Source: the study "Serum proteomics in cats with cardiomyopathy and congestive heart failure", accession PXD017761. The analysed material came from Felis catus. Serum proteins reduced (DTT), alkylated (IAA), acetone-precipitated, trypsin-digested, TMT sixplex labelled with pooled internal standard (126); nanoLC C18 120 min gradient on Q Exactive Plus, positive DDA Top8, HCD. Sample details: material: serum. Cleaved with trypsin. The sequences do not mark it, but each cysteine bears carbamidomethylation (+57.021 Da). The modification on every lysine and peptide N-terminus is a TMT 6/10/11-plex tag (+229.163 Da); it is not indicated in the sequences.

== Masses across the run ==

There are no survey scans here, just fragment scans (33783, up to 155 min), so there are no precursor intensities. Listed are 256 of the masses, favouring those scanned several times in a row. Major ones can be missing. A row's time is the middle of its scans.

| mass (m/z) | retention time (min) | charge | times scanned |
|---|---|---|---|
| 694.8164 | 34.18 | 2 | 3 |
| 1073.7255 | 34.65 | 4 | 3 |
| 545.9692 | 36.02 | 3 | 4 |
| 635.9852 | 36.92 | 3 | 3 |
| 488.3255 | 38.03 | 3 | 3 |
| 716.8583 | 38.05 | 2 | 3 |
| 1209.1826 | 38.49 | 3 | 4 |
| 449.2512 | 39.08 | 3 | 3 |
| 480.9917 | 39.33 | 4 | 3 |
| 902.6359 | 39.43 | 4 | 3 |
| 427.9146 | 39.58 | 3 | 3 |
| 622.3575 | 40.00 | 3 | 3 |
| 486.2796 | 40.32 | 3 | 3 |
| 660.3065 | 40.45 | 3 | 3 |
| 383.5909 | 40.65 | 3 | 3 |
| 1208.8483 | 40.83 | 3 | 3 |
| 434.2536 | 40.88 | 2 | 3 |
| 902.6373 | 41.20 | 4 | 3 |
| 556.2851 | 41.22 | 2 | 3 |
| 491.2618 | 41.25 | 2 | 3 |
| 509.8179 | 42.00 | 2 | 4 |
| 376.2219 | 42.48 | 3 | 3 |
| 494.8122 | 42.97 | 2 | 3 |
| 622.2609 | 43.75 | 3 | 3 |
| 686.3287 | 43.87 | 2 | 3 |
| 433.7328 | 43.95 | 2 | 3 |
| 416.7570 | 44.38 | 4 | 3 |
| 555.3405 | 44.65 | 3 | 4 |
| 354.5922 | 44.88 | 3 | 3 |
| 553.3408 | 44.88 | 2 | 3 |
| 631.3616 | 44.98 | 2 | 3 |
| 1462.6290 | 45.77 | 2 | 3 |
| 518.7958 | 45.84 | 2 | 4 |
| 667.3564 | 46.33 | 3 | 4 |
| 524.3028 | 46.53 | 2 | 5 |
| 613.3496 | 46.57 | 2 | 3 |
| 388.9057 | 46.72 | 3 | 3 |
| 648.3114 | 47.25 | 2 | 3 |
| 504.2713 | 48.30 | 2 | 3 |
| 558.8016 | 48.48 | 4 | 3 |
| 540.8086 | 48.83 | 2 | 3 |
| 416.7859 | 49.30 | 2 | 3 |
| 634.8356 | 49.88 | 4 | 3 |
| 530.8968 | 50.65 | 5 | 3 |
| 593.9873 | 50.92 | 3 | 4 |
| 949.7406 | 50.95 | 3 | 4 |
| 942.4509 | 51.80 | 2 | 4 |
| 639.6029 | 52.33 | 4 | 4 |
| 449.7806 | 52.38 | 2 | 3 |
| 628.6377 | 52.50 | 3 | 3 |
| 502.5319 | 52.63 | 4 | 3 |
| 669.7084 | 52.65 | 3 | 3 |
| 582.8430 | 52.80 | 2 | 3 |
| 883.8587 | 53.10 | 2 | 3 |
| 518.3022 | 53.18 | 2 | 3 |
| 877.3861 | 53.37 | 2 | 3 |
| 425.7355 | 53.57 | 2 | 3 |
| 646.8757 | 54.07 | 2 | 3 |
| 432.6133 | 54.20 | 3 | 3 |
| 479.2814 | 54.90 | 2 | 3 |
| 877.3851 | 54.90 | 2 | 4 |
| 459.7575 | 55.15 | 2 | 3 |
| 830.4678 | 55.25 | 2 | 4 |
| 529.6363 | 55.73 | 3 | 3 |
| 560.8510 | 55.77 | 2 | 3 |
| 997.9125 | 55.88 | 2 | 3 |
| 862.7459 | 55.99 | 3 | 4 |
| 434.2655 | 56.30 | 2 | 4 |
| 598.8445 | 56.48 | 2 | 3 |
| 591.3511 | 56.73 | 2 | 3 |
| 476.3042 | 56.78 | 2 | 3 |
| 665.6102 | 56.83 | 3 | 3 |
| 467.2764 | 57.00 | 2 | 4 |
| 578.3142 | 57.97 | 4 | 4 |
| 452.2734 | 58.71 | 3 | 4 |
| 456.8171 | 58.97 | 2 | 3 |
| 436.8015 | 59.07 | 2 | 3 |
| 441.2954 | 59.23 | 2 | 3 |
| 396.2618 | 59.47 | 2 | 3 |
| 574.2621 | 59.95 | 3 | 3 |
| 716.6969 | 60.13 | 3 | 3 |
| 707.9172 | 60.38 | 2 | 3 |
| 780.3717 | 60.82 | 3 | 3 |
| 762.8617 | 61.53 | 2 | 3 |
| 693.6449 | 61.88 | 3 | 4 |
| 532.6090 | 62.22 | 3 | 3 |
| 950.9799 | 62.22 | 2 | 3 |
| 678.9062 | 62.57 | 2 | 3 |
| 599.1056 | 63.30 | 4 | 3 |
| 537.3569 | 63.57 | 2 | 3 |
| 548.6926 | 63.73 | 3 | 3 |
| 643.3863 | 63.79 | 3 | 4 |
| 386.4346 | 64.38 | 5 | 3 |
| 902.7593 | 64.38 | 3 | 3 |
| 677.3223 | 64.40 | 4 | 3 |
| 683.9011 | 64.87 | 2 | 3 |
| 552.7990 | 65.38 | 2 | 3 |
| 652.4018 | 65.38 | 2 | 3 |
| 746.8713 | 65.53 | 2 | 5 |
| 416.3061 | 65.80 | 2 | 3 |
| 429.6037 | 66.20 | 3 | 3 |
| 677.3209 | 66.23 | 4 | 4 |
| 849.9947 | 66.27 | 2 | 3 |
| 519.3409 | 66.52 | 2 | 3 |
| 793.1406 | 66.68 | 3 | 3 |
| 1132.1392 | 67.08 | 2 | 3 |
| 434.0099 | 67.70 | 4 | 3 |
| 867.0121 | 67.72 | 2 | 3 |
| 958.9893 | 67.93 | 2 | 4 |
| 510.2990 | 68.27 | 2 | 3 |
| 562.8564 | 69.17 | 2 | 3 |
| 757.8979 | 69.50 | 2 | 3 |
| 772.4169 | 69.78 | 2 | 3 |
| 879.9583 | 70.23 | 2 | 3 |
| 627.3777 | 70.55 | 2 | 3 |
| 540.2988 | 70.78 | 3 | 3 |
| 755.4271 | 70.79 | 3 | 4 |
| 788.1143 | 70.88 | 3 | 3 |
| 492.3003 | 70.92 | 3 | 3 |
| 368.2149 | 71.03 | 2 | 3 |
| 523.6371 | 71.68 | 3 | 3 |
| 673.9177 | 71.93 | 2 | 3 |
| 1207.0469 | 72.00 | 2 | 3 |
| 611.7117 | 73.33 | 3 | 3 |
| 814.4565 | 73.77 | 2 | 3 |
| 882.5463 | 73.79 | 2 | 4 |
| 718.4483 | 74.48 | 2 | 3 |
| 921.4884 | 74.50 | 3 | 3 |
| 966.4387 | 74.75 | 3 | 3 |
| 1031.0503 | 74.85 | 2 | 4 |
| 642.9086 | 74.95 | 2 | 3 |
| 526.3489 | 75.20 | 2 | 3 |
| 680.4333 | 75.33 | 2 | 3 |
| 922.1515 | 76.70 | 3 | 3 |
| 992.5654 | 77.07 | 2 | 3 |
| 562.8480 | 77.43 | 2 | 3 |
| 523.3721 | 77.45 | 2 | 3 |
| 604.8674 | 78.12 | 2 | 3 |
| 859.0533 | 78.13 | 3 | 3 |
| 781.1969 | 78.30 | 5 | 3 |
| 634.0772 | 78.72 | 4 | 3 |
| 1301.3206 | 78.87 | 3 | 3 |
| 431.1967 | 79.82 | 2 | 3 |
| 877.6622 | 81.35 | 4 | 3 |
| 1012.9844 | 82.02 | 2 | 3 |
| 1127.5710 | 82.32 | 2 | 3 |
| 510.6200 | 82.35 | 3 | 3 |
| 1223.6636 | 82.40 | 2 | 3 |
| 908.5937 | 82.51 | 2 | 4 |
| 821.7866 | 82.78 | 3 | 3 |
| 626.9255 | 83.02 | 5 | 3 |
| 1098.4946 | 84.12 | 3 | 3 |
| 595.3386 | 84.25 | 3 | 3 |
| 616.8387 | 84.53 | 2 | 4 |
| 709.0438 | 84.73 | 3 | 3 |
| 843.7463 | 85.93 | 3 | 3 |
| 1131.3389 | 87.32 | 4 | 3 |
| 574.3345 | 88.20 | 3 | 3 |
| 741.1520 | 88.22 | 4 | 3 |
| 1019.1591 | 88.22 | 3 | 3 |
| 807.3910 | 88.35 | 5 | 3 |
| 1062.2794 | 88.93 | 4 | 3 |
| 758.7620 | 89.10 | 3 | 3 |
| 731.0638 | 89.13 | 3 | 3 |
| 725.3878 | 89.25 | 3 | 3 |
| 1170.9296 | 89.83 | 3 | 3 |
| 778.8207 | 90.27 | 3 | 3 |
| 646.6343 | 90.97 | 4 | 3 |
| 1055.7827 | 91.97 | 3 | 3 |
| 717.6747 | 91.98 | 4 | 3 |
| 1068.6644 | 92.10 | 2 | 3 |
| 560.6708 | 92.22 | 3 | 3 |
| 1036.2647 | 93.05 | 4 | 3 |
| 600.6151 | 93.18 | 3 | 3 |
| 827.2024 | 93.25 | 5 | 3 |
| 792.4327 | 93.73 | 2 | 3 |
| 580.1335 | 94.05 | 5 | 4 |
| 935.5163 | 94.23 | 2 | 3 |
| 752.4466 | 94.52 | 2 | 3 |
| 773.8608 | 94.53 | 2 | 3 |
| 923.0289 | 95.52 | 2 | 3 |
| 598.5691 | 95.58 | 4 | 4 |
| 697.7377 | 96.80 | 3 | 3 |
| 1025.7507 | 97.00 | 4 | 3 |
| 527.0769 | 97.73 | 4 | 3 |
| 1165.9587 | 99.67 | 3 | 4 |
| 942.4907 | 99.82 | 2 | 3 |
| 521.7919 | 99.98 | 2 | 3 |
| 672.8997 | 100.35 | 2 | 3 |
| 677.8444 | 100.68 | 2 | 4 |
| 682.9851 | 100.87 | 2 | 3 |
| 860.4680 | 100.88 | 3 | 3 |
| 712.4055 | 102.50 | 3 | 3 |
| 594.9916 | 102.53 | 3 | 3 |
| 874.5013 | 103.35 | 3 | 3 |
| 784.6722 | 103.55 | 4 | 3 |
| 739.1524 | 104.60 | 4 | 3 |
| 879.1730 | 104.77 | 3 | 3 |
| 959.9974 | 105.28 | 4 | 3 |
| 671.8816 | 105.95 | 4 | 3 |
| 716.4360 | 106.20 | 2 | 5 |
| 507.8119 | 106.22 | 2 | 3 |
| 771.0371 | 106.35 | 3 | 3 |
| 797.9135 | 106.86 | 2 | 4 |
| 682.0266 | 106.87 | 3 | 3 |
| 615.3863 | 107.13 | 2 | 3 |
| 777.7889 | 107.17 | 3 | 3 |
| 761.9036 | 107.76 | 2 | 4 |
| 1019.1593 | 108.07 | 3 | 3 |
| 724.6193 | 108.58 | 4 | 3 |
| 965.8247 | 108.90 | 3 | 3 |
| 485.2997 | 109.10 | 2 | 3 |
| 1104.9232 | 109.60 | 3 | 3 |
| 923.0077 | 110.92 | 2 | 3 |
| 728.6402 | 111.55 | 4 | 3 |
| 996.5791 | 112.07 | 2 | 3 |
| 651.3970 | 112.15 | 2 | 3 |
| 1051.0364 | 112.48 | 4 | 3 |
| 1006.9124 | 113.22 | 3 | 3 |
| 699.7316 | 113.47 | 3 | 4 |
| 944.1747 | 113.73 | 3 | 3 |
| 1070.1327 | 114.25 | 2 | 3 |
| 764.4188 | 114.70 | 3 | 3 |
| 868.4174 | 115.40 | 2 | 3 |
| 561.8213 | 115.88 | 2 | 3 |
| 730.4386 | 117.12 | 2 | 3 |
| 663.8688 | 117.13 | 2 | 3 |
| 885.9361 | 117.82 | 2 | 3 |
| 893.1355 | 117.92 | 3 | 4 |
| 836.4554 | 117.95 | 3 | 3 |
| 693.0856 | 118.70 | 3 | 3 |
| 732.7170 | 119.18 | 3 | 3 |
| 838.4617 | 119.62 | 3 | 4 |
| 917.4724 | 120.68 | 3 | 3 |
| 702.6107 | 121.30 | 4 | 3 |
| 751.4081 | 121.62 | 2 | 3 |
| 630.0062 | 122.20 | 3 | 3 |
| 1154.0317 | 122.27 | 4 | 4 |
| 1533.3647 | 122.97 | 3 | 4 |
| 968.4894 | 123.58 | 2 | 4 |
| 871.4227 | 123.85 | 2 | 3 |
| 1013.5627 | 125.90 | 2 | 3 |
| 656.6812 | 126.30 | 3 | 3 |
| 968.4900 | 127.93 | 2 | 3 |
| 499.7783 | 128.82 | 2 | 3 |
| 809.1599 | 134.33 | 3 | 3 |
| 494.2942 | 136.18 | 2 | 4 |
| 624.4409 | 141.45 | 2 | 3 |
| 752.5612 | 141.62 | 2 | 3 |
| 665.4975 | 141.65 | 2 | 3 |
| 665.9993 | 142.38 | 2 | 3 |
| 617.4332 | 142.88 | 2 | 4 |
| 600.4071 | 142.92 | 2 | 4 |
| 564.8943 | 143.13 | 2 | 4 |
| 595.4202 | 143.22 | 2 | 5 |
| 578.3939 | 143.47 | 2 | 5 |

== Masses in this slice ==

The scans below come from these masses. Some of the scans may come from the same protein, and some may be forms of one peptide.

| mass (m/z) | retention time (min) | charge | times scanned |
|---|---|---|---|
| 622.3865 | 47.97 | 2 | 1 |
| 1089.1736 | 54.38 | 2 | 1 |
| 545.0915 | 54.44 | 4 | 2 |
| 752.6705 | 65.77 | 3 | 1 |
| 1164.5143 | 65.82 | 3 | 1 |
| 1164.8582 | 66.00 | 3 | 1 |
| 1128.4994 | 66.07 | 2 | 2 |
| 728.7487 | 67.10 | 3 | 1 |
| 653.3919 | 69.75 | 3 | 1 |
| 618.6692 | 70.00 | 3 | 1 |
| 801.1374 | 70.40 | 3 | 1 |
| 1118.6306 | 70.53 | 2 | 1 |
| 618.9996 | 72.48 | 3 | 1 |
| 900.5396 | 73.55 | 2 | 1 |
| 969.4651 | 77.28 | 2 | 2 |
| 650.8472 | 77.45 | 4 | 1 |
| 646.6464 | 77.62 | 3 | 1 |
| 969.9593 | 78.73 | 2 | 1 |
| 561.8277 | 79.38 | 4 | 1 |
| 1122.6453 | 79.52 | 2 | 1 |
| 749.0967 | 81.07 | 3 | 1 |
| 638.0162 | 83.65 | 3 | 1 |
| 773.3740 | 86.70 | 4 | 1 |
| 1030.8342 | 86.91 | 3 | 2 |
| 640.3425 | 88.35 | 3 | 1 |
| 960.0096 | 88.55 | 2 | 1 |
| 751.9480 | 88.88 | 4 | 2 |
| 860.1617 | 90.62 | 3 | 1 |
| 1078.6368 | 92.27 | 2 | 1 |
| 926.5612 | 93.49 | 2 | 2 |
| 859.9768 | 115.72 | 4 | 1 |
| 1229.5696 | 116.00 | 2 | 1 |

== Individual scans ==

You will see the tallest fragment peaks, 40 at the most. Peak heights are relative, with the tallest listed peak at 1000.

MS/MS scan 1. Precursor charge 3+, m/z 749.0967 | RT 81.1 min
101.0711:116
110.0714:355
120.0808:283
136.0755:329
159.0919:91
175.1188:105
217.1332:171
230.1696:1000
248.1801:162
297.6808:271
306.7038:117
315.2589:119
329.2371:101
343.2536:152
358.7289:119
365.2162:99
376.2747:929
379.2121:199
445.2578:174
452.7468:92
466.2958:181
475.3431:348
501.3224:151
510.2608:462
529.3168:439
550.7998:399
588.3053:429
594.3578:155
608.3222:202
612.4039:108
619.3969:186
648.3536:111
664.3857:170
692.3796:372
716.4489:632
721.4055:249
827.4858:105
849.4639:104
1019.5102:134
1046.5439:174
Peak assignments: 101.0711 (imm. Q), 110.0714 (imm. H), 120.0808 (imm. F), 136.0755 (imm. Y), 230.1696 (whole tag), 297.6808 (b3^2), 329.2371 (b1), 358.7289 (y5^2), 376.2747 (y1), 379.2121 (b4^2), 452.7468 (b5^2), 466.2958 (b2), 475.3431 (y2), 510.2608 (b6^2), 588.3053 (b8^2), 594.3578 (b3), 619.3969 (y4), 692.3796 (b10-18^2), 716.4489 (y5), 827.4858 (y6-17), 1019.5102 (b6)
Proposed sequence: VHQYFN(deam)VGLIQPGSVK
Chance of being right: 0.99
Source protein: Complement C3 (C3, A0ABI8ASN1)

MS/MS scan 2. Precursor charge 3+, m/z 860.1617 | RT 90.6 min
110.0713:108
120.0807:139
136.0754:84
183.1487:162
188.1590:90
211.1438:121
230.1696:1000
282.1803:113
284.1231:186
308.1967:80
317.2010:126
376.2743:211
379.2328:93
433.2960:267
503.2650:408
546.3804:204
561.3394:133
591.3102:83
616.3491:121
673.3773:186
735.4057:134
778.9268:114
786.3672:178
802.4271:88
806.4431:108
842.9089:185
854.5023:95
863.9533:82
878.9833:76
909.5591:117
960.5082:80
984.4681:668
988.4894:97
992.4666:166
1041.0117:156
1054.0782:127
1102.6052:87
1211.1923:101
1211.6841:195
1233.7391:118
Peak assignments: 136.0754 (imm. Y), 230.1696 (whole tag), 317.2010 (b1), 376.2743 (y1), 433.2960 (y2), 503.2650 (b3), 546.3804 (y3), 616.3491 (b4), 673.3773 (b8^2), 778.9268 (b10^2), 802.4271 (b5), 878.9833 (b12^2), 909.5591 (y6), 960.5082 (b13^2), 988.4894 (b7), 1233.7391 (y9)
Proposed sequence: SADLWGEKPNISYIIGK
Chance of being right: 0.99
Source protein: Complement C3 (C3, A0ABI8ASN1)

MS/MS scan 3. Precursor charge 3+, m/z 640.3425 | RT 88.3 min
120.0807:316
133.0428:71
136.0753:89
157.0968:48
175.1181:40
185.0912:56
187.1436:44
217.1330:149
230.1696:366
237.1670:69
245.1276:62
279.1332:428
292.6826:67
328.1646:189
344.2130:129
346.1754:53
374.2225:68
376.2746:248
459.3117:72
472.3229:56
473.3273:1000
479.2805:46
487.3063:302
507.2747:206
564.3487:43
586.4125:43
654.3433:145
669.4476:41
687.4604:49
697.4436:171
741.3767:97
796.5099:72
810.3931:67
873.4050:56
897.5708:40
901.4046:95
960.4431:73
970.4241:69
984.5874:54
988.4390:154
Peak assignments: 120.0807 (imm. F), 133.0428 (imm. C(cam)), 136.0753 (imm. Y), 157.0968 (int. SP-28), 185.0912 (int. SP), 217.1330 (int. PF-28), 230.1696 (whole tag), 237.1670 (y2^2), 245.1276 (int. PF), 328.1646 (int. PFT-18), 344.2130 (b1), 346.1754 (int. PFT), 376.2746 (y1), 473.3273 (y2), 479.2805 (a2), 507.2747 (b2), 586.4125 (y3), 654.3433 (b3), 669.4476 (y4-18), 687.4604 (y4), 741.3767 (b4), 873.4050 (a5), 901.4046 (b5), 960.4431 (a6), 970.4241 (b6-18), 988.4390 (b6)
Proposed sequence: NYFSCSPFTIPK
Chance of being right: 0.99
Source protein: Pregnancy zone protein-like (PZP, A0ABI7YCX2)

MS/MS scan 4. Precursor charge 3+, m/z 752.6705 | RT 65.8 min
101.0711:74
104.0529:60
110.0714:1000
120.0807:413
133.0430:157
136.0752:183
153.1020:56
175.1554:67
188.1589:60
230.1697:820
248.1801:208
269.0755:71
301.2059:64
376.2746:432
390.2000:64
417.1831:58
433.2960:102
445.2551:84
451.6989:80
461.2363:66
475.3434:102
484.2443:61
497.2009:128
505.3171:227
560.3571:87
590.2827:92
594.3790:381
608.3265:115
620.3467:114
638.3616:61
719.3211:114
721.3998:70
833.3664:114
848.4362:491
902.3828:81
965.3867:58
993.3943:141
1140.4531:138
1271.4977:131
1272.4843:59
Peak assignments: 104.0529 (imm. M), 110.0714 (imm. H), 120.0807 (imm. F), 133.0430 (imm. C(cam)), 230.1697 (whole tag), 376.2746 (y1), 390.2000 (b1), 461.2363 (b2), 484.2443 (y6-18^2), 497.2009 (int. MHPM), 505.3171 (y2), 590.2827 (b3), 620.3467 (y3), 719.3211 (b4), 833.3664 (b5), 848.4362 (y5), 993.3943 (b6), 1140.4531 (b7), 1271.4977 (b8)
Proposed sequence: CAEENCFMHPMDEK
Chance of being right: 0.99
Source protein: Complement C3 (C3, A0ABI8ASN1)

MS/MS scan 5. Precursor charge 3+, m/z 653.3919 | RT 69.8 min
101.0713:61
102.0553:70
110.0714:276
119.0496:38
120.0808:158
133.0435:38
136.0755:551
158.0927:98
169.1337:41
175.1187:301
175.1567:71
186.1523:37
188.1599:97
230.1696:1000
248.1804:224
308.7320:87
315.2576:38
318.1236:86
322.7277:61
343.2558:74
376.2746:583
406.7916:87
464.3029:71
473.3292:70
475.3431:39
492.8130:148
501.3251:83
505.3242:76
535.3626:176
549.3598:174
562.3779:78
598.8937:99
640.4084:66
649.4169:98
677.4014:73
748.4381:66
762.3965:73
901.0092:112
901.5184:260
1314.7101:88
Peak assignments: 133.0435 (imm. C(cam)), 158.0927 (y1-17), 175.1187 (y1), 230.1696 (whole tag), 318.1236 (y2-17), 322.7277 (b2^2), 464.3029 (b5^2), 492.8130 (b6^2), 549.3598 (b7^2), 598.8937 (b8^2), 640.4084 (b9-18^2), 649.4169 (b9^2), 762.3965 (y6), 1314.7101 (y12)
Proposed sequence: GKPVSGLVTINVCR
Chance of being right: 0.99
Source protein: Pregnancy zone protein-like (PZP, A0ABI7YCX2)

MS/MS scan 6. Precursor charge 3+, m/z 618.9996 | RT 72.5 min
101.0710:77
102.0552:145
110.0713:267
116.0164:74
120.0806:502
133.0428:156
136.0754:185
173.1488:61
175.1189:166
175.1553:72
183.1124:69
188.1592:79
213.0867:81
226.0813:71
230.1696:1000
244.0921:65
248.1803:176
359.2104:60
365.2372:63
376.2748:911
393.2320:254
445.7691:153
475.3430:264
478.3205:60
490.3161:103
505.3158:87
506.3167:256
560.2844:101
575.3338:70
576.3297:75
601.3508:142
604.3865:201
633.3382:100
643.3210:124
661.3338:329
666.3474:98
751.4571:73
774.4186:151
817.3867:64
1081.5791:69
Peak assignments: 101.0710 (imm. Q), 102.0552 (imm. E), 120.0806 (imm. F), 230.1696 (whole tag), 359.2104 (b1), 376.2748 (y1), 475.3430 (y2), 560.2844 (b4), 604.3865 (y3), 633.3382 (a5), 643.3210 (b5-18), 661.3338 (b5), 751.4571 (y4), 774.4186 (b6), 1081.5791 (y7)
Proposed sequence: ESGGTLQN(deam)SFEVK
Chance of being right: 0.75
Alternative assignments: ESGGTLQ(deam)NSFEVK - 0.15
The peaks do not settle the modification site.
Source protein: Pregnancy zone protein-like (PZP, A0ABI7YCX2)

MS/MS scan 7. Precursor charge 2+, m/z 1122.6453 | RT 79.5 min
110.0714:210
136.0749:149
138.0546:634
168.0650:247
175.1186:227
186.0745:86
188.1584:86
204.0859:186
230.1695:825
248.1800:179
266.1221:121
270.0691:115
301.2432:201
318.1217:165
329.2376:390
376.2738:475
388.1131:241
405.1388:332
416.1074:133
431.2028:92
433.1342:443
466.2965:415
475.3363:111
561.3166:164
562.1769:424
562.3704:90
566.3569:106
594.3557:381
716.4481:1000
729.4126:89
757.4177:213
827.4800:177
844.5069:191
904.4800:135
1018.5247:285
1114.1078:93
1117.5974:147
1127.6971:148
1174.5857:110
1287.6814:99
Compared with scan 1, the neutral mass is about 0.99 Da lighter. The peaks in common include that scan's b1, b2, b3, y1, y2 and y5. Moved by the same mass: that scan's b6 to 1018.5247.
Peak assignments: 110.0714 (imm. H), 136.0749 (imm. Y), 230.1695 (whole tag), 266.1221 (int. HQ), 301.2432 (a1), 329.2376 (b1), 376.2738 (y1), 466.2965 (b2), 475.3363 (y2), 562.3704 (y3), 566.3569 (a3), 594.3557 (b3), 716.4481 (y5), 757.4177 (b4), 827.4800 (y6-17), 844.5069 (y6), 904.4800 (b5), 1018.5247 (b6), 1117.5974 (b7), 1127.6971 (y9)
Proposed sequence: VHQYFNVGLIQPGSVK
Chance of being right: 0.99
Source protein: Complement C3 (C3, A0ABI8ASN1)

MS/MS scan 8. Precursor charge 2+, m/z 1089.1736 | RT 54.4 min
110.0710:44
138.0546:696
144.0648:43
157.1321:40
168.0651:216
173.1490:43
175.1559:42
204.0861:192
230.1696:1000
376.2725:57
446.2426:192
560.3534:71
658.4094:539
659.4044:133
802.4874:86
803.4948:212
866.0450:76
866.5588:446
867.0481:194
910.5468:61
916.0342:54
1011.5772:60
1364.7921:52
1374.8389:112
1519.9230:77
Peak assignments: 230.1696 (whole tag), 376.2725 (y1), 446.2426 (b2), 658.4094 (y4), 803.4948 (b3), 866.5588 (y9^2), 1374.8389 (y8), 1519.9230 (b7)
Proposed sequence: TDKPVYKPGQK
Chance of being right: 0.90
Source protein: Pregnancy zone protein-like (PZP, A0ABI7YCX2)

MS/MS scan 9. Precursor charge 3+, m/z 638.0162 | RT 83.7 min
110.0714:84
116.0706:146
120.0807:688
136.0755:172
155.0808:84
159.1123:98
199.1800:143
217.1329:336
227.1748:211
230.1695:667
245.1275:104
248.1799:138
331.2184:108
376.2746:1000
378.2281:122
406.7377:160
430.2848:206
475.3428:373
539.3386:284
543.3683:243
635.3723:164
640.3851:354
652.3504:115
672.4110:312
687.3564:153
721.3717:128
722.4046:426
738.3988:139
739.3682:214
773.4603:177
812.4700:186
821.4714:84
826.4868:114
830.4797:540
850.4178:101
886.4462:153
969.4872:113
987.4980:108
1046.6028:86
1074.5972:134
Peak assignments: 120.0807 (imm. F), 136.0755 (imm. Y), 230.1695 (whole tag), 376.2746 (y1), 539.3386 (y2), 640.3851 (y3), 652.3504 (b4), 721.3717 (b5-18), 826.4868 (y5), 886.4462 (b6), 969.4872 (b7-18), 987.4980 (b7)
Proposed sequence: FTSSSFTVSVTYK
Chance of being right: 0.90
Source protein: Pregnancy zone protein-like (PZP, A0ABI7YCX2)

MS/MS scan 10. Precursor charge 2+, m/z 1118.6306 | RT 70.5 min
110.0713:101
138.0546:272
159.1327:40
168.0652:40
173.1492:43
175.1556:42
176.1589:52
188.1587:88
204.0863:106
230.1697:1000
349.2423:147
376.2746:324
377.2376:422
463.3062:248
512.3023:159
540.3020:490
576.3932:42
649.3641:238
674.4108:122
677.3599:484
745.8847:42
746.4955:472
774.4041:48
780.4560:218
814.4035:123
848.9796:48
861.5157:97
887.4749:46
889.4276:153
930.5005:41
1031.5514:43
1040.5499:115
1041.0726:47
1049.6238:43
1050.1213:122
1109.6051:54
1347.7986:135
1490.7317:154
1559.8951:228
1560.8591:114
Peak assignments: 110.0713 (imm. H), 230.1697 (whole tag), 349.2423 (a1), 376.2746 (y1), 377.2376 (b1), 463.3062 (y2), 512.3023 (a2), 540.3020 (b2), 576.3932 (y3), 649.3641 (a3), 674.4108 (y8^2), 677.3599 (b3), 745.8847 (b8^2), 746.4955 (y5), 774.4041 (b4), 780.4560 (y10^2), 848.9796 (y11^2), 861.5157 (y6), 887.4749 (b11^2), 889.4276 (b5), 930.5005 (y12^2), 1347.7986 (y8), 1559.8951 (y10)
Proposed sequence: FYHPDKEDGLLSK
Chance of being right: 0.99
Source protein: Complement C3 (C3, A0ABI8ASN1)

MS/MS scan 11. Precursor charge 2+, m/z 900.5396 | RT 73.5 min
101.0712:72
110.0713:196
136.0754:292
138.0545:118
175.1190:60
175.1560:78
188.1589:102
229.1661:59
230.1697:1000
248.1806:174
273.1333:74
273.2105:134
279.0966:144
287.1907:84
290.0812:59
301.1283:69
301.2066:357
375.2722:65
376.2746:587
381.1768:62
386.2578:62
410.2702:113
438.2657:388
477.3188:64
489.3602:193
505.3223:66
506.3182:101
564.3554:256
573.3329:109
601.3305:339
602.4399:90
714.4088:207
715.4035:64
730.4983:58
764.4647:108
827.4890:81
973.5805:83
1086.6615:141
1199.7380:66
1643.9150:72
Peak assignments: 101.0712 (imm. Q), 110.0713 (imm. H), 136.0754 (imm. Y), 230.1697 (whole tag), 273.1333 (int. HY-28), 273.2105 (a1), 301.1283 (int. HY), 301.2066 (b1), 376.2746 (y1), 410.2702 (a2), 438.2657 (b2), 489.3602 (y2), 573.3329 (a3), 601.3305 (b3), 602.4399 (y3), 714.4088 (b4), 730.4983 (y4), 827.4890 (b5), 973.5805 (y6), 1086.6615 (y7), 1199.7380 (y8)
Proposed sequence: AHYILNEQILK
Chance of being right: 0.99
Source protein: Pregnancy zone protein-like (PZP, A0ABI7YCX2)

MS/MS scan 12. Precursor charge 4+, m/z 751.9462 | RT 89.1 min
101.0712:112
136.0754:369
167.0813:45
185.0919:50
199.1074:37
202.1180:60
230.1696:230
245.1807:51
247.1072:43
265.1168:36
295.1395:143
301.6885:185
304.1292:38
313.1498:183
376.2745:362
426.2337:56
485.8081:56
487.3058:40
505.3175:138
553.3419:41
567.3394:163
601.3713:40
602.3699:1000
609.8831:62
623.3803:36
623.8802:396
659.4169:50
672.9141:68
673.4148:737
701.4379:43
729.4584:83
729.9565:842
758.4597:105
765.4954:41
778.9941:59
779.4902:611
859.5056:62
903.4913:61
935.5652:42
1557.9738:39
Peak assignments: 101.0712 (imm. Q), 136.0754 (imm. Y), 167.0813 (int. PS-18), 185.0919 (int. PS), 230.1696 (whole tag), 247.1072 (int. YT-18), 265.1168 (int. YT), 295.1395 (int. PSQ-18), 301.6885 (y3^2), 313.1498 (int. PSQ), 376.2745 (y1), 426.2337 (int. PSQL), 485.8081 (b5^2), 487.3058 (y2-18), 505.3175 (y2), 567.3394 (b6^2), 602.3699 (y3), 623.8802 (b7^2), 673.4148 (b8^2), 701.4379 (y4), 729.9565 (b9^2), 758.4597 (y5), 779.4902 (b10^2), 859.5056 (y6), 935.5652 (b13^2), 1557.9738 (b10)
Proposed sequence: ASKPQYLVLVPSQLYTGVPEK
Chance of being right: 0.99
Source protein: Pregnancy zone protein-like (PZP, A0ABI7YCX2)

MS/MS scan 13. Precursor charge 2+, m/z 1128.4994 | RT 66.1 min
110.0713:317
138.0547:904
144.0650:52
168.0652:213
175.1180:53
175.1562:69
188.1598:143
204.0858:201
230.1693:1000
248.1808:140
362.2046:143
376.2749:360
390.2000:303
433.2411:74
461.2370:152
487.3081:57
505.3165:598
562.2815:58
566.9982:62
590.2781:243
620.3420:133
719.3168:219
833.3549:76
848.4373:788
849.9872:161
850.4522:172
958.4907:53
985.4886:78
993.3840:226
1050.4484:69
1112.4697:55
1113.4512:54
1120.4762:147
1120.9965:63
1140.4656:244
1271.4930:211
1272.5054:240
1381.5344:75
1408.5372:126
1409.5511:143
The same neutral mass as scan 4, at another charge and at about the same time. The peaks in common include scan 4's b5, b6, b7, b8, y1, y2, y3 and y5.
Peak assignments: 110.0713 (imm. H), 230.1693 (whole tag), 362.2046 (a1), 376.2749 (y1), 390.2000 (b1), 433.2411 (a2), 461.2370 (b2), 487.3081 (y2-18), 505.3165 (y2), 562.2815 (a3), 590.2781 (b3), 620.3420 (y3), 719.3168 (b4), 833.3549 (b5), 848.4373 (y5), 985.4886 (y6), 993.3840 (b6), 1112.4697 (a7), 1140.4656 (b7), 1271.4930 (b8), 1272.5054 (b8 M+1), 1408.5372 (b9), 1409.5511 (b9 M+1)
Proposed sequence: CAEENCFMHPMDEK
Chance of being right: 0.99
Source protein: Complement C3 (C3, A0ABI8ASN1)

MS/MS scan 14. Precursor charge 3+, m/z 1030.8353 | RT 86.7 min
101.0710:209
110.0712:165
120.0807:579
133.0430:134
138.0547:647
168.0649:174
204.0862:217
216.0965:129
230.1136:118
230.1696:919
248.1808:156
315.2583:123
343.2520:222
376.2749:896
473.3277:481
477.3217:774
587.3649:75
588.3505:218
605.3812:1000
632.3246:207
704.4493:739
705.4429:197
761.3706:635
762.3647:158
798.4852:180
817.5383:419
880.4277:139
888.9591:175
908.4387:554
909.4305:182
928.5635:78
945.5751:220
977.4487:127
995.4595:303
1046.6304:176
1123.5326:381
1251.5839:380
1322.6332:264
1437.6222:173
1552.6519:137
Peak assignments: 101.0710 (imm. Q), 120.0807 (imm. F), 133.0430 (imm. C(cam)), 216.0965 (int. SQ), 230.1136 (int. TQ), 230.1696 (whole tag), 315.2583 (a1), 343.2520 (b1), 376.2749 (y1), 477.3217 (y2), 587.3649 (y3-18), 588.3505 (y3-17), 605.3812 (y3), 632.3246 (b3), 704.4493 (y4), 761.3706 (b4), 817.5383 (y5), 908.4387 (b5), 928.5635 (y6-17), 945.5751 (y6), 977.4487 (b6-18), 995.4595 (b6), 1046.6304 (y7), 1123.5326 (b7), 1251.5839 (b8), 1322.6332 (b9), 1552.6519 (b11)
Proposed sequence: ICEEFSQQADDQGCFTQLVQTK
Chance of being right: 0.99
Source protein: Pregnancy zone protein-like (PZP, A0ABI7YCX2)

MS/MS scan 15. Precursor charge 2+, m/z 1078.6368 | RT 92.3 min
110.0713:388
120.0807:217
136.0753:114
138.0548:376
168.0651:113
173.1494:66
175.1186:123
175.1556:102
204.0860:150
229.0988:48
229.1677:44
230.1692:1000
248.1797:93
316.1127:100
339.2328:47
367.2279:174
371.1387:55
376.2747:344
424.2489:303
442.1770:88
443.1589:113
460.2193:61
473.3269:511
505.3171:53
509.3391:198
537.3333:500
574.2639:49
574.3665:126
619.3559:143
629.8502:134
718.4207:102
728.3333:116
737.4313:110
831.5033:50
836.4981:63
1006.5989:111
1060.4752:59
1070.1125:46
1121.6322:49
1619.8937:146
Peak assignments: 110.0713 (imm. H), 120.0807 (imm. F), 230.1692 (whole tag), 339.2328 (a1), 367.2279 (b1), 376.2747 (y1), 424.2489 (b2), 505.3171 (y2), 509.3391 (a3), 537.3333 (b3), 619.3559 (y3), 718.4207 (y4), 831.5033 (y5), 1070.1125 (prec-17^2)
Proposed sequence: HGLPFFGQVLLVNEK
Chance of being right: 0.99
Source protein: Pregnancy zone protein-like (PZP, A0ABI7YCX2)

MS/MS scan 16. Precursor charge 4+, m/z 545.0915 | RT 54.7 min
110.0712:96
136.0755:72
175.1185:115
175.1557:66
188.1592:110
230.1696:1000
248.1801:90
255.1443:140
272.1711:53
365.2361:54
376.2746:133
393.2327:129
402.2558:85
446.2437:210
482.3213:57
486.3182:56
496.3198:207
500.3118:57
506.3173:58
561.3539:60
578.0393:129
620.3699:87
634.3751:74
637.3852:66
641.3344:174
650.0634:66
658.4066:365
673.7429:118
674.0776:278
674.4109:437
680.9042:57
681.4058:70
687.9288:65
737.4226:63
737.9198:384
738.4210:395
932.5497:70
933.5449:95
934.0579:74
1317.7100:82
The same neutral mass as scan 8, in a different charge state and at about the same time. Shared peaks include scan 8's b2, y1 and y4.
Peak assignments: 136.0755 (imm. Y), 230.1696 (whole tag), 376.2746 (y1), 402.2558 (b3^2), 446.2437 (b2), 500.3118 (b5^2), 561.3539 (y3), 578.0393 (y9^3), 658.4066 (y4), 687.9288 (y8^2)
Proposed sequence: TDKPVYKPGQK
Chance of being right: 0.99
Source protein: Pregnancy zone protein-like (PZP, A0ABI7YCX2)

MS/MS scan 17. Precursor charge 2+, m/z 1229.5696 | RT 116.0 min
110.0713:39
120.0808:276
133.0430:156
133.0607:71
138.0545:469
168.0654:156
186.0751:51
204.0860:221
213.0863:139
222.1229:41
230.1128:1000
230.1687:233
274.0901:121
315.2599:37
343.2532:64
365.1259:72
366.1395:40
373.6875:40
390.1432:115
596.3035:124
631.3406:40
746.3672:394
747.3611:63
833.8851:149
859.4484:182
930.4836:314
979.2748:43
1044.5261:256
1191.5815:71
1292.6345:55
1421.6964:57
Peak assignments: 120.0808 (imm. F), 133.0430 (imm. C(cam)), 133.0607 (y1), 213.0863 (y2-17), 230.1128 (y2), 230.1687 (whole tag), 315.2599 (a1), 343.2532 (b1), 365.1259 (int. FGC), 390.1432 (y3), 631.3406 (b3), 746.3672 (b4), 859.4484 (b5), 930.4836 (b6), 1044.5261 (b7), 1191.5815 (b8), 1292.6345 (b9), 1421.6964 (b10)
Proposed sequence: LCQDLANFTENMVVFGCPN
Chance of being right: 0.99
Source protein: Complement C3 (C3, A0ABI8ASN1)

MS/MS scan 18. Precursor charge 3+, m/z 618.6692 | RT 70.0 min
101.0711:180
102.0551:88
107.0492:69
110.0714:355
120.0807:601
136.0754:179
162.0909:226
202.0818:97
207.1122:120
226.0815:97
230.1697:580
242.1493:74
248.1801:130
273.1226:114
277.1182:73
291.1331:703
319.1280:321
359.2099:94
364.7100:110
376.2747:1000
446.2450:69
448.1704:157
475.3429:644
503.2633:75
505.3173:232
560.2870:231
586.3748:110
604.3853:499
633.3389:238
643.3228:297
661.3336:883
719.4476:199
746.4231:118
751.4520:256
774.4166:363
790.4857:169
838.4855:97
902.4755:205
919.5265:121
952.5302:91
Peak assignments: 101.0711 (imm. Q), 102.0551 (imm. E), 120.0807 (imm. F), 202.0818 (int. NS), 230.1697 (whole tag), 242.1493 (int. LQ), 277.1182 (int. FE), 359.2099 (b1), 376.2747 (y1), 446.2450 (b2), 475.3429 (y2), 503.2633 (b3), 560.2870 (b4), 586.3748 (y3-18), 604.3853 (y3), 633.3389 (a5), 643.3228 (b5-18), 661.3336 (b5), 746.4231 (a6), 751.4520 (y4), 774.4166 (b6), 838.4855 (y5), 902.4755 (b7), 952.5302 (y6)
Proposed sequence: ESGGTLQNSFEVK
Chance of being right: 0.99
Source protein: Pregnancy zone protein-like (PZP, A0ABI7YCX2)

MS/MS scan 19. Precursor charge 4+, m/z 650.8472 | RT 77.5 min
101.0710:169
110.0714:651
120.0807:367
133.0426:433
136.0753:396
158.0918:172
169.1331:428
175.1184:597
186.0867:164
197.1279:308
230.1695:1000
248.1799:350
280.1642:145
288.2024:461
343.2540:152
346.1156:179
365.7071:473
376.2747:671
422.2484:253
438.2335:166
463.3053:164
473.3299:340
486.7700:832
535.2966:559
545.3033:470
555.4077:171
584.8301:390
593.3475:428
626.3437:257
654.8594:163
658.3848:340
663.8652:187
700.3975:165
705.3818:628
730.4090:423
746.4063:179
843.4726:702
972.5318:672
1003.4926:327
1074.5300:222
Peak assignments: 101.0710 (imm. Q), 110.0714 (imm. H), 133.0426 (imm. C(cam)), 136.0753 (imm. Y), 158.0918 (y1-17), 169.1331 (int. PV-28), 175.1184 (y1), 186.0867 (int. GQ), 197.1279 (int. PV), 230.1695 (whole tag), 288.2024 (y2), 346.1156 (int. CGQ), 365.7071 (b4^2), 422.2484 (b5^2), 486.7700 (b6^2), 535.2966 (b7^2), 545.3033 (y4), 584.8301 (b8^2), 593.3475 (b3), 626.3437 (b9-18^2), 654.8594 (b10-18^2), 658.3848 (y5), 663.8652 (b10^2), 705.3818 (b11-18^2), 730.4090 (b4), 843.4726 (y7), 972.5318 (b6), 1003.4926 (y8), 1074.5300 (y9)
Proposed sequence: SYLHLEPVTGTVACGQIQEIR
Chance of being right: 0.99
Source protein: Pregnancy zone protein-like (PZP, A0ABI7YCX2)

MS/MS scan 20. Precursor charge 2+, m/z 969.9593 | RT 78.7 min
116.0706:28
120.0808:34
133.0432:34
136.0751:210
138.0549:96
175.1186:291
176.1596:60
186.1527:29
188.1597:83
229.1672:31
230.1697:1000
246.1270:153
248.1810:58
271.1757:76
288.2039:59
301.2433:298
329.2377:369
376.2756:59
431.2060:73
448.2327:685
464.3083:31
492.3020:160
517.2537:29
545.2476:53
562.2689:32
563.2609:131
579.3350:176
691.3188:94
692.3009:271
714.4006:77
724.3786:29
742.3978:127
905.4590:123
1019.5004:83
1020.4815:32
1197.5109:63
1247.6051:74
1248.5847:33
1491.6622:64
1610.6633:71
Peak assignments: 133.0432 (imm. C(cam)), 136.0751 (imm. Y), 175.1186 (y1), 230.1697 (whole tag), 271.1757 (y2-17), 288.2039 (y2), 301.2433 (a1), 329.2377 (b1), 431.2060 (y3-17), 448.2327 (y3), 464.3083 (a2), 492.3020 (b2), 545.2476 (y4-18), 563.2609 (y4), 579.3350 (b3), 692.3009 (y5), 714.4006 (a4), 724.3786 (b4-18), 742.3978 (b4), 905.4590 (b5), 1019.5004 (b6), 1197.5109 (y9), 1247.6051 (b8), 1491.6622 (b10), 1610.6633 (y12)
Proposed sequence: VYSYYNLDEN(deam)CIR
Chance of being right: 0.99
Source protein: Complement C3 (C3, A0ABI8ASN1)

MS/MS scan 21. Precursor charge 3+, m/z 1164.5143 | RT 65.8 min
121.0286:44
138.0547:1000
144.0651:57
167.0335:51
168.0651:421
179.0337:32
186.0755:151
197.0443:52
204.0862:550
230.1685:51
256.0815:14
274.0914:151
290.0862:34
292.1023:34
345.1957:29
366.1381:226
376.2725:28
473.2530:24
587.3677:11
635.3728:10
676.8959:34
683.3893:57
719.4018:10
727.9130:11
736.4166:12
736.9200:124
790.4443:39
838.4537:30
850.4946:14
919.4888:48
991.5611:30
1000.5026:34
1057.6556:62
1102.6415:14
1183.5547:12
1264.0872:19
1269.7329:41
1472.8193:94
Peak assignments: 138.0547 (oxonium HexNAc fragment), 144.0651 (oxonium HexNAc fragment), 168.0651 (oxonium HexNAc-2H2O), 186.0755 (oxonium HexNAc-H2O), 204.0862 (oxonium HexNAc), 230.1685 (whole tag), 274.0914 (oxonium NeuAc-H2O), 292.1023 (oxonium NeuAc), 345.1957 (b1), 366.1381 (oxonium HexHexNAc), 376.2725 (y1), 473.2530 (b2), 587.3677 (y3), 635.3728 (Y0^2), 683.3893 (b4), 736.9200 (Y1^2), 838.4537 (Y2^2), 919.4888 (Y3^2), 1000.5026 (Y4^2), 1472.8193 (Y1)
Proposed sequence: DQPIPNK plus an N-glycan near 2222 Da; its composition is open
Chance of being right: 0.90
Source protein: Pregnancy zone protein-like (PZP, A0ABI7YCX2)

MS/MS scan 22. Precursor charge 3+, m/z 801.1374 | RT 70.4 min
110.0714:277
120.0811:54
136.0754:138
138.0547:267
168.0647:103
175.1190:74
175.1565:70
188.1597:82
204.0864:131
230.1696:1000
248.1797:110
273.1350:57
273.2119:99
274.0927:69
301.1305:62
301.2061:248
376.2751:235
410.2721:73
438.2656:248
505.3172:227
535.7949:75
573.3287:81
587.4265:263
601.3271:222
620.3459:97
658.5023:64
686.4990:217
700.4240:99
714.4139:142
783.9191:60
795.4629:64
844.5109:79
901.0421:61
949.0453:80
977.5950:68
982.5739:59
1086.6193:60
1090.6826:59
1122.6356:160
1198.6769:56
Relative to scan 11, the neutral mass is about 601.33 Da heavier. Recurring here: that scan's b1, b2, b3, b4 and y1. Moved by the same mass: that scan's y2 to 1090.6826 (y5 here).
Peak assignments: 110.0714 (imm. H), 136.0754 (imm. Y), 230.1696 (whole tag), 273.1350 (int. HY-28), 273.2119 (a1), 301.1305 (int. HY), 301.2061 (b1), 376.2751 (y1), 410.2721 (a2), 438.2656 (b2), 505.3172 (y2), 535.7949 (b7^2), 573.3287 (a3), 601.3271 (b3), 620.3459 (y3), 714.4139 (b4), 795.4629 (prec-17^3), 901.0421 (y11^2), 949.0453 (b12^2), 977.5950 (y4), 982.5739 (y12^2), 1090.6826 (y5)
Proposed sequence: AHYILNEQILKDEK
Chance of being right: 0.99
Source protein: Pregnancy zone protein-like (PZP, A0ABI7YCX2)

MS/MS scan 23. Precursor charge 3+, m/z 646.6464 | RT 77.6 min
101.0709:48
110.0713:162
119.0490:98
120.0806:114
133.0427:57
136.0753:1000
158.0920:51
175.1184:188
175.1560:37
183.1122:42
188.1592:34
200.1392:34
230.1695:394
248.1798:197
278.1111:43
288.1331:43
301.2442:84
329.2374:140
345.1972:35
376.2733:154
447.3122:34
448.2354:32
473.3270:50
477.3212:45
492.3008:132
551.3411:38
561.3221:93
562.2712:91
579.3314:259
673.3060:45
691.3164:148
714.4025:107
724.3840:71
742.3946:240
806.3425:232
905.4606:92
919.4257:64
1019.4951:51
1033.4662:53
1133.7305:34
Relative to scan 20, this peptide measures about 0.99 Da lighter. Shared peaks include that scan's b1, b2, b3, b4, b5, b6, y1 and y3. Moved by the same mass: scan 20's y4 to 562.2712, y5 to 691.3164.
Peak assignments: 133.0427 (imm. C(cam)), 136.0753 (imm. Y), 158.0920 (y1-17), 175.1184 (y1), 230.1695 (whole tag), 278.1111 (int. YN), 301.2442 (a1), 329.2374 (b1), 448.2354 (y3), 492.3008 (b2), 551.3411 (a3), 561.3221 (b3-18), 562.2712 (y4), 579.3314 (b3), 673.3060 (y5-18), 691.3164 (y5), 714.4025 (a4), 724.3840 (b4-18), 742.3946 (b4), 806.3425 (y6), 905.4606 (b5), 919.4257 (y7), 1019.4951 (b6), 1033.4662 (y8)
Proposed sequence: VYSYYNLDENCIR
Chance of being right: 0.99
Source protein: Complement C3 (C3, A0ABI8ASN1)

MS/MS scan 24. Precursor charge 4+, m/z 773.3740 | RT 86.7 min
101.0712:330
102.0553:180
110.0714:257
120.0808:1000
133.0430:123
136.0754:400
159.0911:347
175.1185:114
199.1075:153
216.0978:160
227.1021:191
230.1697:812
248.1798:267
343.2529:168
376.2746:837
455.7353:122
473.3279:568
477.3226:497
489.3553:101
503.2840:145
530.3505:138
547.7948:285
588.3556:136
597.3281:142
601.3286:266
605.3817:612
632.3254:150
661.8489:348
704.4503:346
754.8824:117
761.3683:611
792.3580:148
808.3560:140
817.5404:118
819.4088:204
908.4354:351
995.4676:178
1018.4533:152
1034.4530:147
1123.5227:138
Same neutral mass as scan 14, at another charge and at about the same time. Recurring here: scan 14's b4, b5, b6, b7, y1, y2, y3 and y4.
Peak assignments: 101.0712 (imm. Q), 102.0553 (imm. E), 120.0808 (imm. F), 133.0430 (imm. C(cam)), 216.0978 (int. SQ), 230.1697 (whole tag), 343.2529 (b1), 376.2746 (y1), 477.3226 (y2), 503.2840 (b2), 588.3556 (y3-17), 605.3817 (y3), 632.3254 (b3), 704.4503 (y4), 761.3683 (b4), 908.4354 (b5), 995.4676 (b6), 1123.5227 (b7)
Proposed sequence: ICEEFSQQADDQGCFTQLVQTK
Chance of being right: 0.99
Source protein: Pregnancy zone protein-like (PZP, A0ABI7YCX2)

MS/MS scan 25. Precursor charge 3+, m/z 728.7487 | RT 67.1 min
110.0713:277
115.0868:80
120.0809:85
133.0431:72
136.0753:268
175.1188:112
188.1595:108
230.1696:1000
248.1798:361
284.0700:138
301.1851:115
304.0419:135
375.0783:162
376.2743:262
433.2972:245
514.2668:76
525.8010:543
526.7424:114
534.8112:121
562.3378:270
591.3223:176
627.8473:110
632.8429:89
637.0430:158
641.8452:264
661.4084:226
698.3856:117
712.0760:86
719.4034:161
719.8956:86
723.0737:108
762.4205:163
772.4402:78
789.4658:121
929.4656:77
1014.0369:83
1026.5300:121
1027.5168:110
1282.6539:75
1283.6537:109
Peak assignments: 136.0753 (imm. Y), 230.1696 (whole tag), 376.2743 (y1), 433.2972 (y2), 525.8010 (b5^2), 562.3378 (y3), 591.3223 (b6^2), 632.8429 (b7-18^2), 641.8452 (b7^2), 661.4084 (y4), 698.3856 (b8^2), 723.0737 (prec-17^3), 762.4205 (b9^2), 772.4402 (y5-17), 789.4658 (y5)
Proposed sequence: QKGYDMTIQVEGK
Chance of being right: 0.99
Source protein: Pregnancy zone protein-like (PZP, A0ABI7YCX2)

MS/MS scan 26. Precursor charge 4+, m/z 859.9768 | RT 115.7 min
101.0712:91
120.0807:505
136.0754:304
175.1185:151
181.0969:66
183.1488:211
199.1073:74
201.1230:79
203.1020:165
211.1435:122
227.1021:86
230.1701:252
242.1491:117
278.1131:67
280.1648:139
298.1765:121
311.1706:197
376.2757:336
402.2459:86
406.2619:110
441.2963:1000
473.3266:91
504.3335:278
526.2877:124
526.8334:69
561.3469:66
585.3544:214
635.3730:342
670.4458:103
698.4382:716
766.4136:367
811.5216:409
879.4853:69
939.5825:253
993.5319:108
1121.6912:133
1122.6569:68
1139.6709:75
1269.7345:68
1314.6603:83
Peak assignments: 101.0712 (imm. Q), 120.0807 (imm. F), 136.0754 (imm. Y), 181.0969 (int. PT-18), 183.1488 (int. PL-28), 199.1073 (int. PT), 201.1230 (int. LS), 211.1435 (int. PL), 227.1021 (int. EP), 230.1701 (whole tag), 242.1491 (int. IQ), 278.1131 (int. YN), 280.1648 (int. PLS-18), 298.1765 (int. PLS), 376.2757 (y1), 504.3335 (y2), 526.2877 (int. PLSVE), 585.3544 (b4), 635.3730 (y3), 670.4458 (a5), 698.4382 (b5), 766.4136 (y4), 811.5216 (b6), 939.5825 (b7), 993.5319 (y6), 1121.6912 (b9-18), 1269.7345 (b10-17), 1314.6603 (y9)
Proposed sequence: LQGGLIQLSFPLSVEPTLGTYNIMMQK
Chance of being right: 0.90
Source protein: Pregnancy zone protein-like (PZP, A0ABI7YCX2)

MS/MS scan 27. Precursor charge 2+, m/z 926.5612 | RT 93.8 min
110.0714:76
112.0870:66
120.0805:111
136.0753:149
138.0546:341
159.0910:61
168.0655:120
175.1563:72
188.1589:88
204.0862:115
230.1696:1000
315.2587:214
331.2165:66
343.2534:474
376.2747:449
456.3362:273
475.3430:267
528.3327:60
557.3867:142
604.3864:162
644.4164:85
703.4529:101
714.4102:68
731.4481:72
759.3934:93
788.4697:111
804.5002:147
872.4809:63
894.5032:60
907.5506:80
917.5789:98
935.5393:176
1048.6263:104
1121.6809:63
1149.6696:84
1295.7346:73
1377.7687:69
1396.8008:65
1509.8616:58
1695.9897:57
Peak assignments: 120.0805 (imm. F), 230.1696 (whole tag), 315.2587 (a1), 343.2534 (b1), 376.2747 (y1), 456.3362 (b2), 475.3430 (y2), 557.3867 (b3), 604.3864 (y3), 644.4164 (b4), 703.4529 (y4), 731.4481 (b5), 788.4697 (b6), 804.5002 (y5), 917.5789 (y6), 935.5393 (b7), 1048.6263 (b8), 1121.6809 (y8), 1149.6696 (b9), 1295.7346 (y10), 1377.7687 (b11), 1396.8008 (y11), 1509.8616 (y12)
Proposed sequence: LLTSSGFITVEVK
Chance of being right: 0.99
Source protein: Pregnancy zone protein-like (PZP, A0ABI7YCX2)

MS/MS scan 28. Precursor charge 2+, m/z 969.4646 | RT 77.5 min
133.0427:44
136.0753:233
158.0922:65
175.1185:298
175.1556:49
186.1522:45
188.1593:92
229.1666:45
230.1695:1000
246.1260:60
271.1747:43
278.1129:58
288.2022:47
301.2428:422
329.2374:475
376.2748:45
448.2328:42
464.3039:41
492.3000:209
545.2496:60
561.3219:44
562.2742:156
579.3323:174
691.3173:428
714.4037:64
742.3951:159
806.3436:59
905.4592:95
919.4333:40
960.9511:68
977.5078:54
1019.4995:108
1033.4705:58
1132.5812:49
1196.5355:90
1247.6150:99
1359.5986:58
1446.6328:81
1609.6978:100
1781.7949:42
The same neutral mass as scan 23, in a different charge state and at about the same time. Recurring here: that scan's b6, y1, y3, y4, y5, y6, y7 and y8.
Peak assignments: 133.0427 (imm. C(cam)), 136.0753 (imm. Y), 158.0922 (y1-17), 175.1185 (y1), 230.1695 (whole tag), 271.1747 (y2-17), 278.1129 (int. YN), 288.2022 (y2), 301.2428 (a1), 329.2374 (b1), 448.2328 (y3), 464.3039 (a2), 492.3000 (b2), 545.2496 (y4-17), 561.3219 (b3-18), 562.2742 (y4), 579.3323 (b3), 691.3173 (y5), 714.4037 (a4), 742.3951 (b4), 806.3436 (y6), 905.4592 (b5), 919.4333 (y7), 960.9511 (prec-17^2), 1019.4995 (b6), 1033.4705 (y8), 1132.5812 (b7), 1196.5355 (y9), 1247.6150 (b8), 1359.5986 (y10), 1446.6328 (y11), 1609.6978 (y12)
Proposed sequence: VYSYYNLDENCIR
Chance of being right: 0.99
Source protein: Complement C3 (C3, A0ABI8ASN1)

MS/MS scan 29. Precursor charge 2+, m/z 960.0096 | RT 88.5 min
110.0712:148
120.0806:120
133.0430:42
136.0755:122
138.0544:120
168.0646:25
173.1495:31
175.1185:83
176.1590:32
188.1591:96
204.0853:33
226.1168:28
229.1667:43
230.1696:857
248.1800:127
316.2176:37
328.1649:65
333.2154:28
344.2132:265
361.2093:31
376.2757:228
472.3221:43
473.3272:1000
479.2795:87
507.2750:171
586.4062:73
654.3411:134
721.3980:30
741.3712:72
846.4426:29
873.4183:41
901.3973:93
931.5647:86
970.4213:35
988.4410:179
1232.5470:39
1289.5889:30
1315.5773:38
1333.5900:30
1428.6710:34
The same neutral mass as scan 3, at another charge and at about the same time. Shared peaks include scan 3's b2, b3, b4, b5, b6, y1, y2 and y3.
Peak assignments: 120.0806 (imm. F), 133.0430 (imm. C(cam)), 136.0755 (imm. Y), 230.1696 (whole tag), 316.2176 (a1), 344.2132 (b1), 376.2757 (y1), 473.3272 (y2), 479.2795 (a2), 507.2750 (b2), 586.4062 (y3), 654.3411 (b3), 741.3712 (b4), 901.3973 (b5), 931.5647 (y6), 970.4213 (b6-18), 988.4410 (b6), 1232.5470 (b8), 1315.5773 (b9-18), 1333.5900 (b9), 1428.6710 (b10-18)
Proposed sequence: NYFSCSPFTIPK
Chance of being right: 0.99
Source protein: Pregnancy zone protein-like (PZP, A0ABI7YCX2)

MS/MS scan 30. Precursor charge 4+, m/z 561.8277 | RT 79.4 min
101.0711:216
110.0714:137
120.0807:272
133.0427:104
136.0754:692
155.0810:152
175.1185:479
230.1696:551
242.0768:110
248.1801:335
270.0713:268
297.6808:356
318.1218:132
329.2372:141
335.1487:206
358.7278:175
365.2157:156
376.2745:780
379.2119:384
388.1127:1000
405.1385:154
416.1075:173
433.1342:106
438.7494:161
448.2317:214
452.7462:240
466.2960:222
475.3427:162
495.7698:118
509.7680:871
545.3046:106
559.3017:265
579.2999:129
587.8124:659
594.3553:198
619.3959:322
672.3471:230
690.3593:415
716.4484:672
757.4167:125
The same neutral mass as scan 7, at another charge and at about the same time. Recurring here: scan 7's b1, b2, b3, b4, y1, y2 and y5.
Peak assignments: 101.0711 (imm. Q), 110.0714 (imm. H), 120.0807 (imm. F), 136.0754 (imm. Y), 155.0810 (int. PG), 230.1696 (whole tag), 297.6808 (b3^2), 329.2372 (b1), 358.7278 (y5^2), 376.2745 (y1), 379.2119 (b4^2), 452.7462 (b5^2), 466.2960 (b2), 475.3427 (y2), 509.7680 (b6^2), 559.3017 (b7^2), 579.2999 (b8-17^2), 587.8124 (b8^2), 594.3553 (b3), 619.3959 (y4), 716.4484 (y5), 757.4167 (b4)
Proposed sequence: VHQYFNVGLIQPGSVK
Chance of being right: 0.99
Source protein: Complement C3 (C3, A0ABI8ASN1)

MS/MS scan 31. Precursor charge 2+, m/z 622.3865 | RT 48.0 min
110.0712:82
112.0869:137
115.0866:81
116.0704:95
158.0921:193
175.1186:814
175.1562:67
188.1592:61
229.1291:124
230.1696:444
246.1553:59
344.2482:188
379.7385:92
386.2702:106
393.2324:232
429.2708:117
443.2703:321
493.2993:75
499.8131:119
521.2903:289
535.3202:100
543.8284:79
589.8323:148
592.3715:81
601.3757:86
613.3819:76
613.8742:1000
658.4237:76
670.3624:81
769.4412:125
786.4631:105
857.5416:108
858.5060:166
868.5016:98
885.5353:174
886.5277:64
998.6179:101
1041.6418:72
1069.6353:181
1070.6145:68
Peak assignments: 112.0869 (imm. R-17), 158.0921 (y1-17), 175.1186 (y1), 229.1291 (y2-17), 230.1696 (whole tag), 246.1553 (y2), 386.2702 (b1), 443.2703 (b6^2), 499.8131 (b7^2), 613.3819 (prec-18^2), 613.8742 (prec-17^2), 658.4237 (y6), 769.4412 (b5-17), 786.4631 (b5), 857.5416 (a6), 858.5060 (y8), 868.5016 (b6-17), 885.5353 (b6), 998.6179 (b7)
Proposed sequence: RAETVVIAR
Chance of being right: 0.99
Source protein: Pregnancy zone protein-like (PZP, A0ABI7YCX2)

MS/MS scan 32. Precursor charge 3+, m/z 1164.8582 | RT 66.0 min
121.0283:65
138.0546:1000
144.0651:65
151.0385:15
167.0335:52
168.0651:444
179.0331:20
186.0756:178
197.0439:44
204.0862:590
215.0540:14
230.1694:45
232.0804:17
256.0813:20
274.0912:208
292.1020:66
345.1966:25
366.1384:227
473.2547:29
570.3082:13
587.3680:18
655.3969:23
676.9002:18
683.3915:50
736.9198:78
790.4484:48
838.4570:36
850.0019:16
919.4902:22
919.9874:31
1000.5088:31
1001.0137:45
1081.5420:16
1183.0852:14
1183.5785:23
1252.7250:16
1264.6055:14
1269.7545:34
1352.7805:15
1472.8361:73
Peak assignments: 138.0546 (oxonium HexNAc fragment), 144.0651 (oxonium HexNAc fragment), 168.0651 (oxonium HexNAc-2H2O), 186.0756 (oxonium HexNAc-H2O), 204.0862 (oxonium HexNAc), 230.1694 (whole tag), 345.1966 (b1), 366.1384 (oxonium HexHexNAc), 473.2547 (b2), 570.3082 (b3), 587.3680 (y3), 655.3969 (a4), 683.3915 (b4), 736.9198 (Y1^2), 838.4570 (Y2^2), 919.4902 (Y3^2), 919.9874 (Y3^2 M+1), 1000.5088 (Y4^2), 1001.0137 (Y4^2 M+1), 1081.5420 (Y5^2), 1269.7545 (Y0), 1472.8361 (Y1)
Proposed sequence: DQPIPNK carrying about 2223 Da of N-glycan of unsettled composition
Chance of being right: 0.90
Source protein: Pregnancy zone protein-like (PZP, A0ABI7YCX2)

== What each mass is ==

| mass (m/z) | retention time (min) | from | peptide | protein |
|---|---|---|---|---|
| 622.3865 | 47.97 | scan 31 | RAETVVIAR | PZP |
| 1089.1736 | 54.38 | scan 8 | TDKPVYKPGQK | PZP |
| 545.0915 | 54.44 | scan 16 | TDKPVYKPGQK | PZP |
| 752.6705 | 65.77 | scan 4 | CAEENCFMHPMDEK | Complement C3 (A0ABI8ASN1) |
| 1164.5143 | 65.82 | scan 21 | DQPIPNK, glycosylated (about 2222 Da of glycan, composition uncertain) | PZP |
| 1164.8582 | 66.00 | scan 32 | DQPIPNK, glycosylated (about 2223 Da of glycan, composition uncertain) | PZP |
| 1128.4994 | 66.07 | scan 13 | CAEENCFMHPMDEK | Complement C3 (A0ABI8ASN1) |
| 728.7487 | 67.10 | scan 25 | QKGYDMTIQVEGK | PZP |
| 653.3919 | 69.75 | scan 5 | GKPVSGLVTINVCR | PZP |
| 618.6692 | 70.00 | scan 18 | ESGGTLQNSFEVK | PZP |
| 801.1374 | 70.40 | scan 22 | AHYILNEQILKDEK | PZP |
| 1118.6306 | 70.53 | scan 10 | FYHPDKEDGLLSK | Complement C3 (A0ABI8ASN1) |
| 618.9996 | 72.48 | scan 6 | ESGGTLQN(deam)SFEVK (site uncertain) | PZP |
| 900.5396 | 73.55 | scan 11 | AHYILNEQILK | PZP |
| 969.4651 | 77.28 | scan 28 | VYSYYNLDENCIR | Complement C3 (A0ABI8ASN1) |
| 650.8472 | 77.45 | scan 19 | SYLHLEPVTGTVACGQIQEIR | PZP |
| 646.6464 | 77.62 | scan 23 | VYSYYNLDENCIR | Complement C3 (A0ABI8ASN1) |
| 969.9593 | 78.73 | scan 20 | VYSYYNLDEN(deam)CIR | Complement C3 (A0ABI8ASN1) |
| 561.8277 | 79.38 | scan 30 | VHQYFNVGLIQPGSVK | Complement C3 (A0ABI8ASN1) |
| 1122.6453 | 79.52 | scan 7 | VHQYFNVGLIQPGSVK | Complement C3 (A0ABI8ASN1) |
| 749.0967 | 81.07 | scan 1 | VHQYFN(deam)VGLIQPGSVK | Complement C3 (A0ABI8ASN1) |
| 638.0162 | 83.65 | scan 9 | FTSSSFTVSVTYK | PZP |
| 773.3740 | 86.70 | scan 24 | ICEEFSQQADDQGCFTQLVQTK | PZP |
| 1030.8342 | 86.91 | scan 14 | ICEEFSQQADDQGCFTQLVQTK | PZP |
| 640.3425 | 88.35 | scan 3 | NYFSCSPFTIPK | PZP |
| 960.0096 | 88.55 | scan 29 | NYFSCSPFTIPK | PZP |
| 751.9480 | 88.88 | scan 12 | ASKPQYLVLVPSQLYTGVPEK | PZP |
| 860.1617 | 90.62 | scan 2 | SADLWGEKPNISYIIGK | Complement C3 (A0ABI8ASN1) |
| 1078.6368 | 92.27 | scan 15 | HGLPFFGQVLLVNEK | PZP |
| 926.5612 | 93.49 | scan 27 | LLTSSGFITVEVK | PZP |
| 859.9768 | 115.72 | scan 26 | LQGGLIQLSFPLSVEPTLGTYNIMMQK | PZP |
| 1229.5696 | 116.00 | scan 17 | LCQDLANFTENMVVFGCPN | Complement C3 (A0ABI8ASN1) |

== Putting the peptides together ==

- Scans 1, 2, 4, 7, 10, 13, 17, 20, 23, 28 and 30: 6 peptides of Complement C3 (C3, A0ABI8ASN1). These scans cover residues 1541-1582, 1591-1604, 1686-1702 and 1723-1741 of its 1741 residues.
- Scans 3, 5, 6, 8, 9, 11, 12, 14, 15, 16, 18, 19, 21, 22, 24, 25, 26, 27, 29, 31 and 32: 16 peptides of Pregnancy zone protein-like (PZP, A0ABI7YCX2). These scans cover residues 25-45, 81-105, 121-140, 180-219, 254-267, 284-305, 311-323, 359-380, 412-424 and 455-489 of its 1485 residues.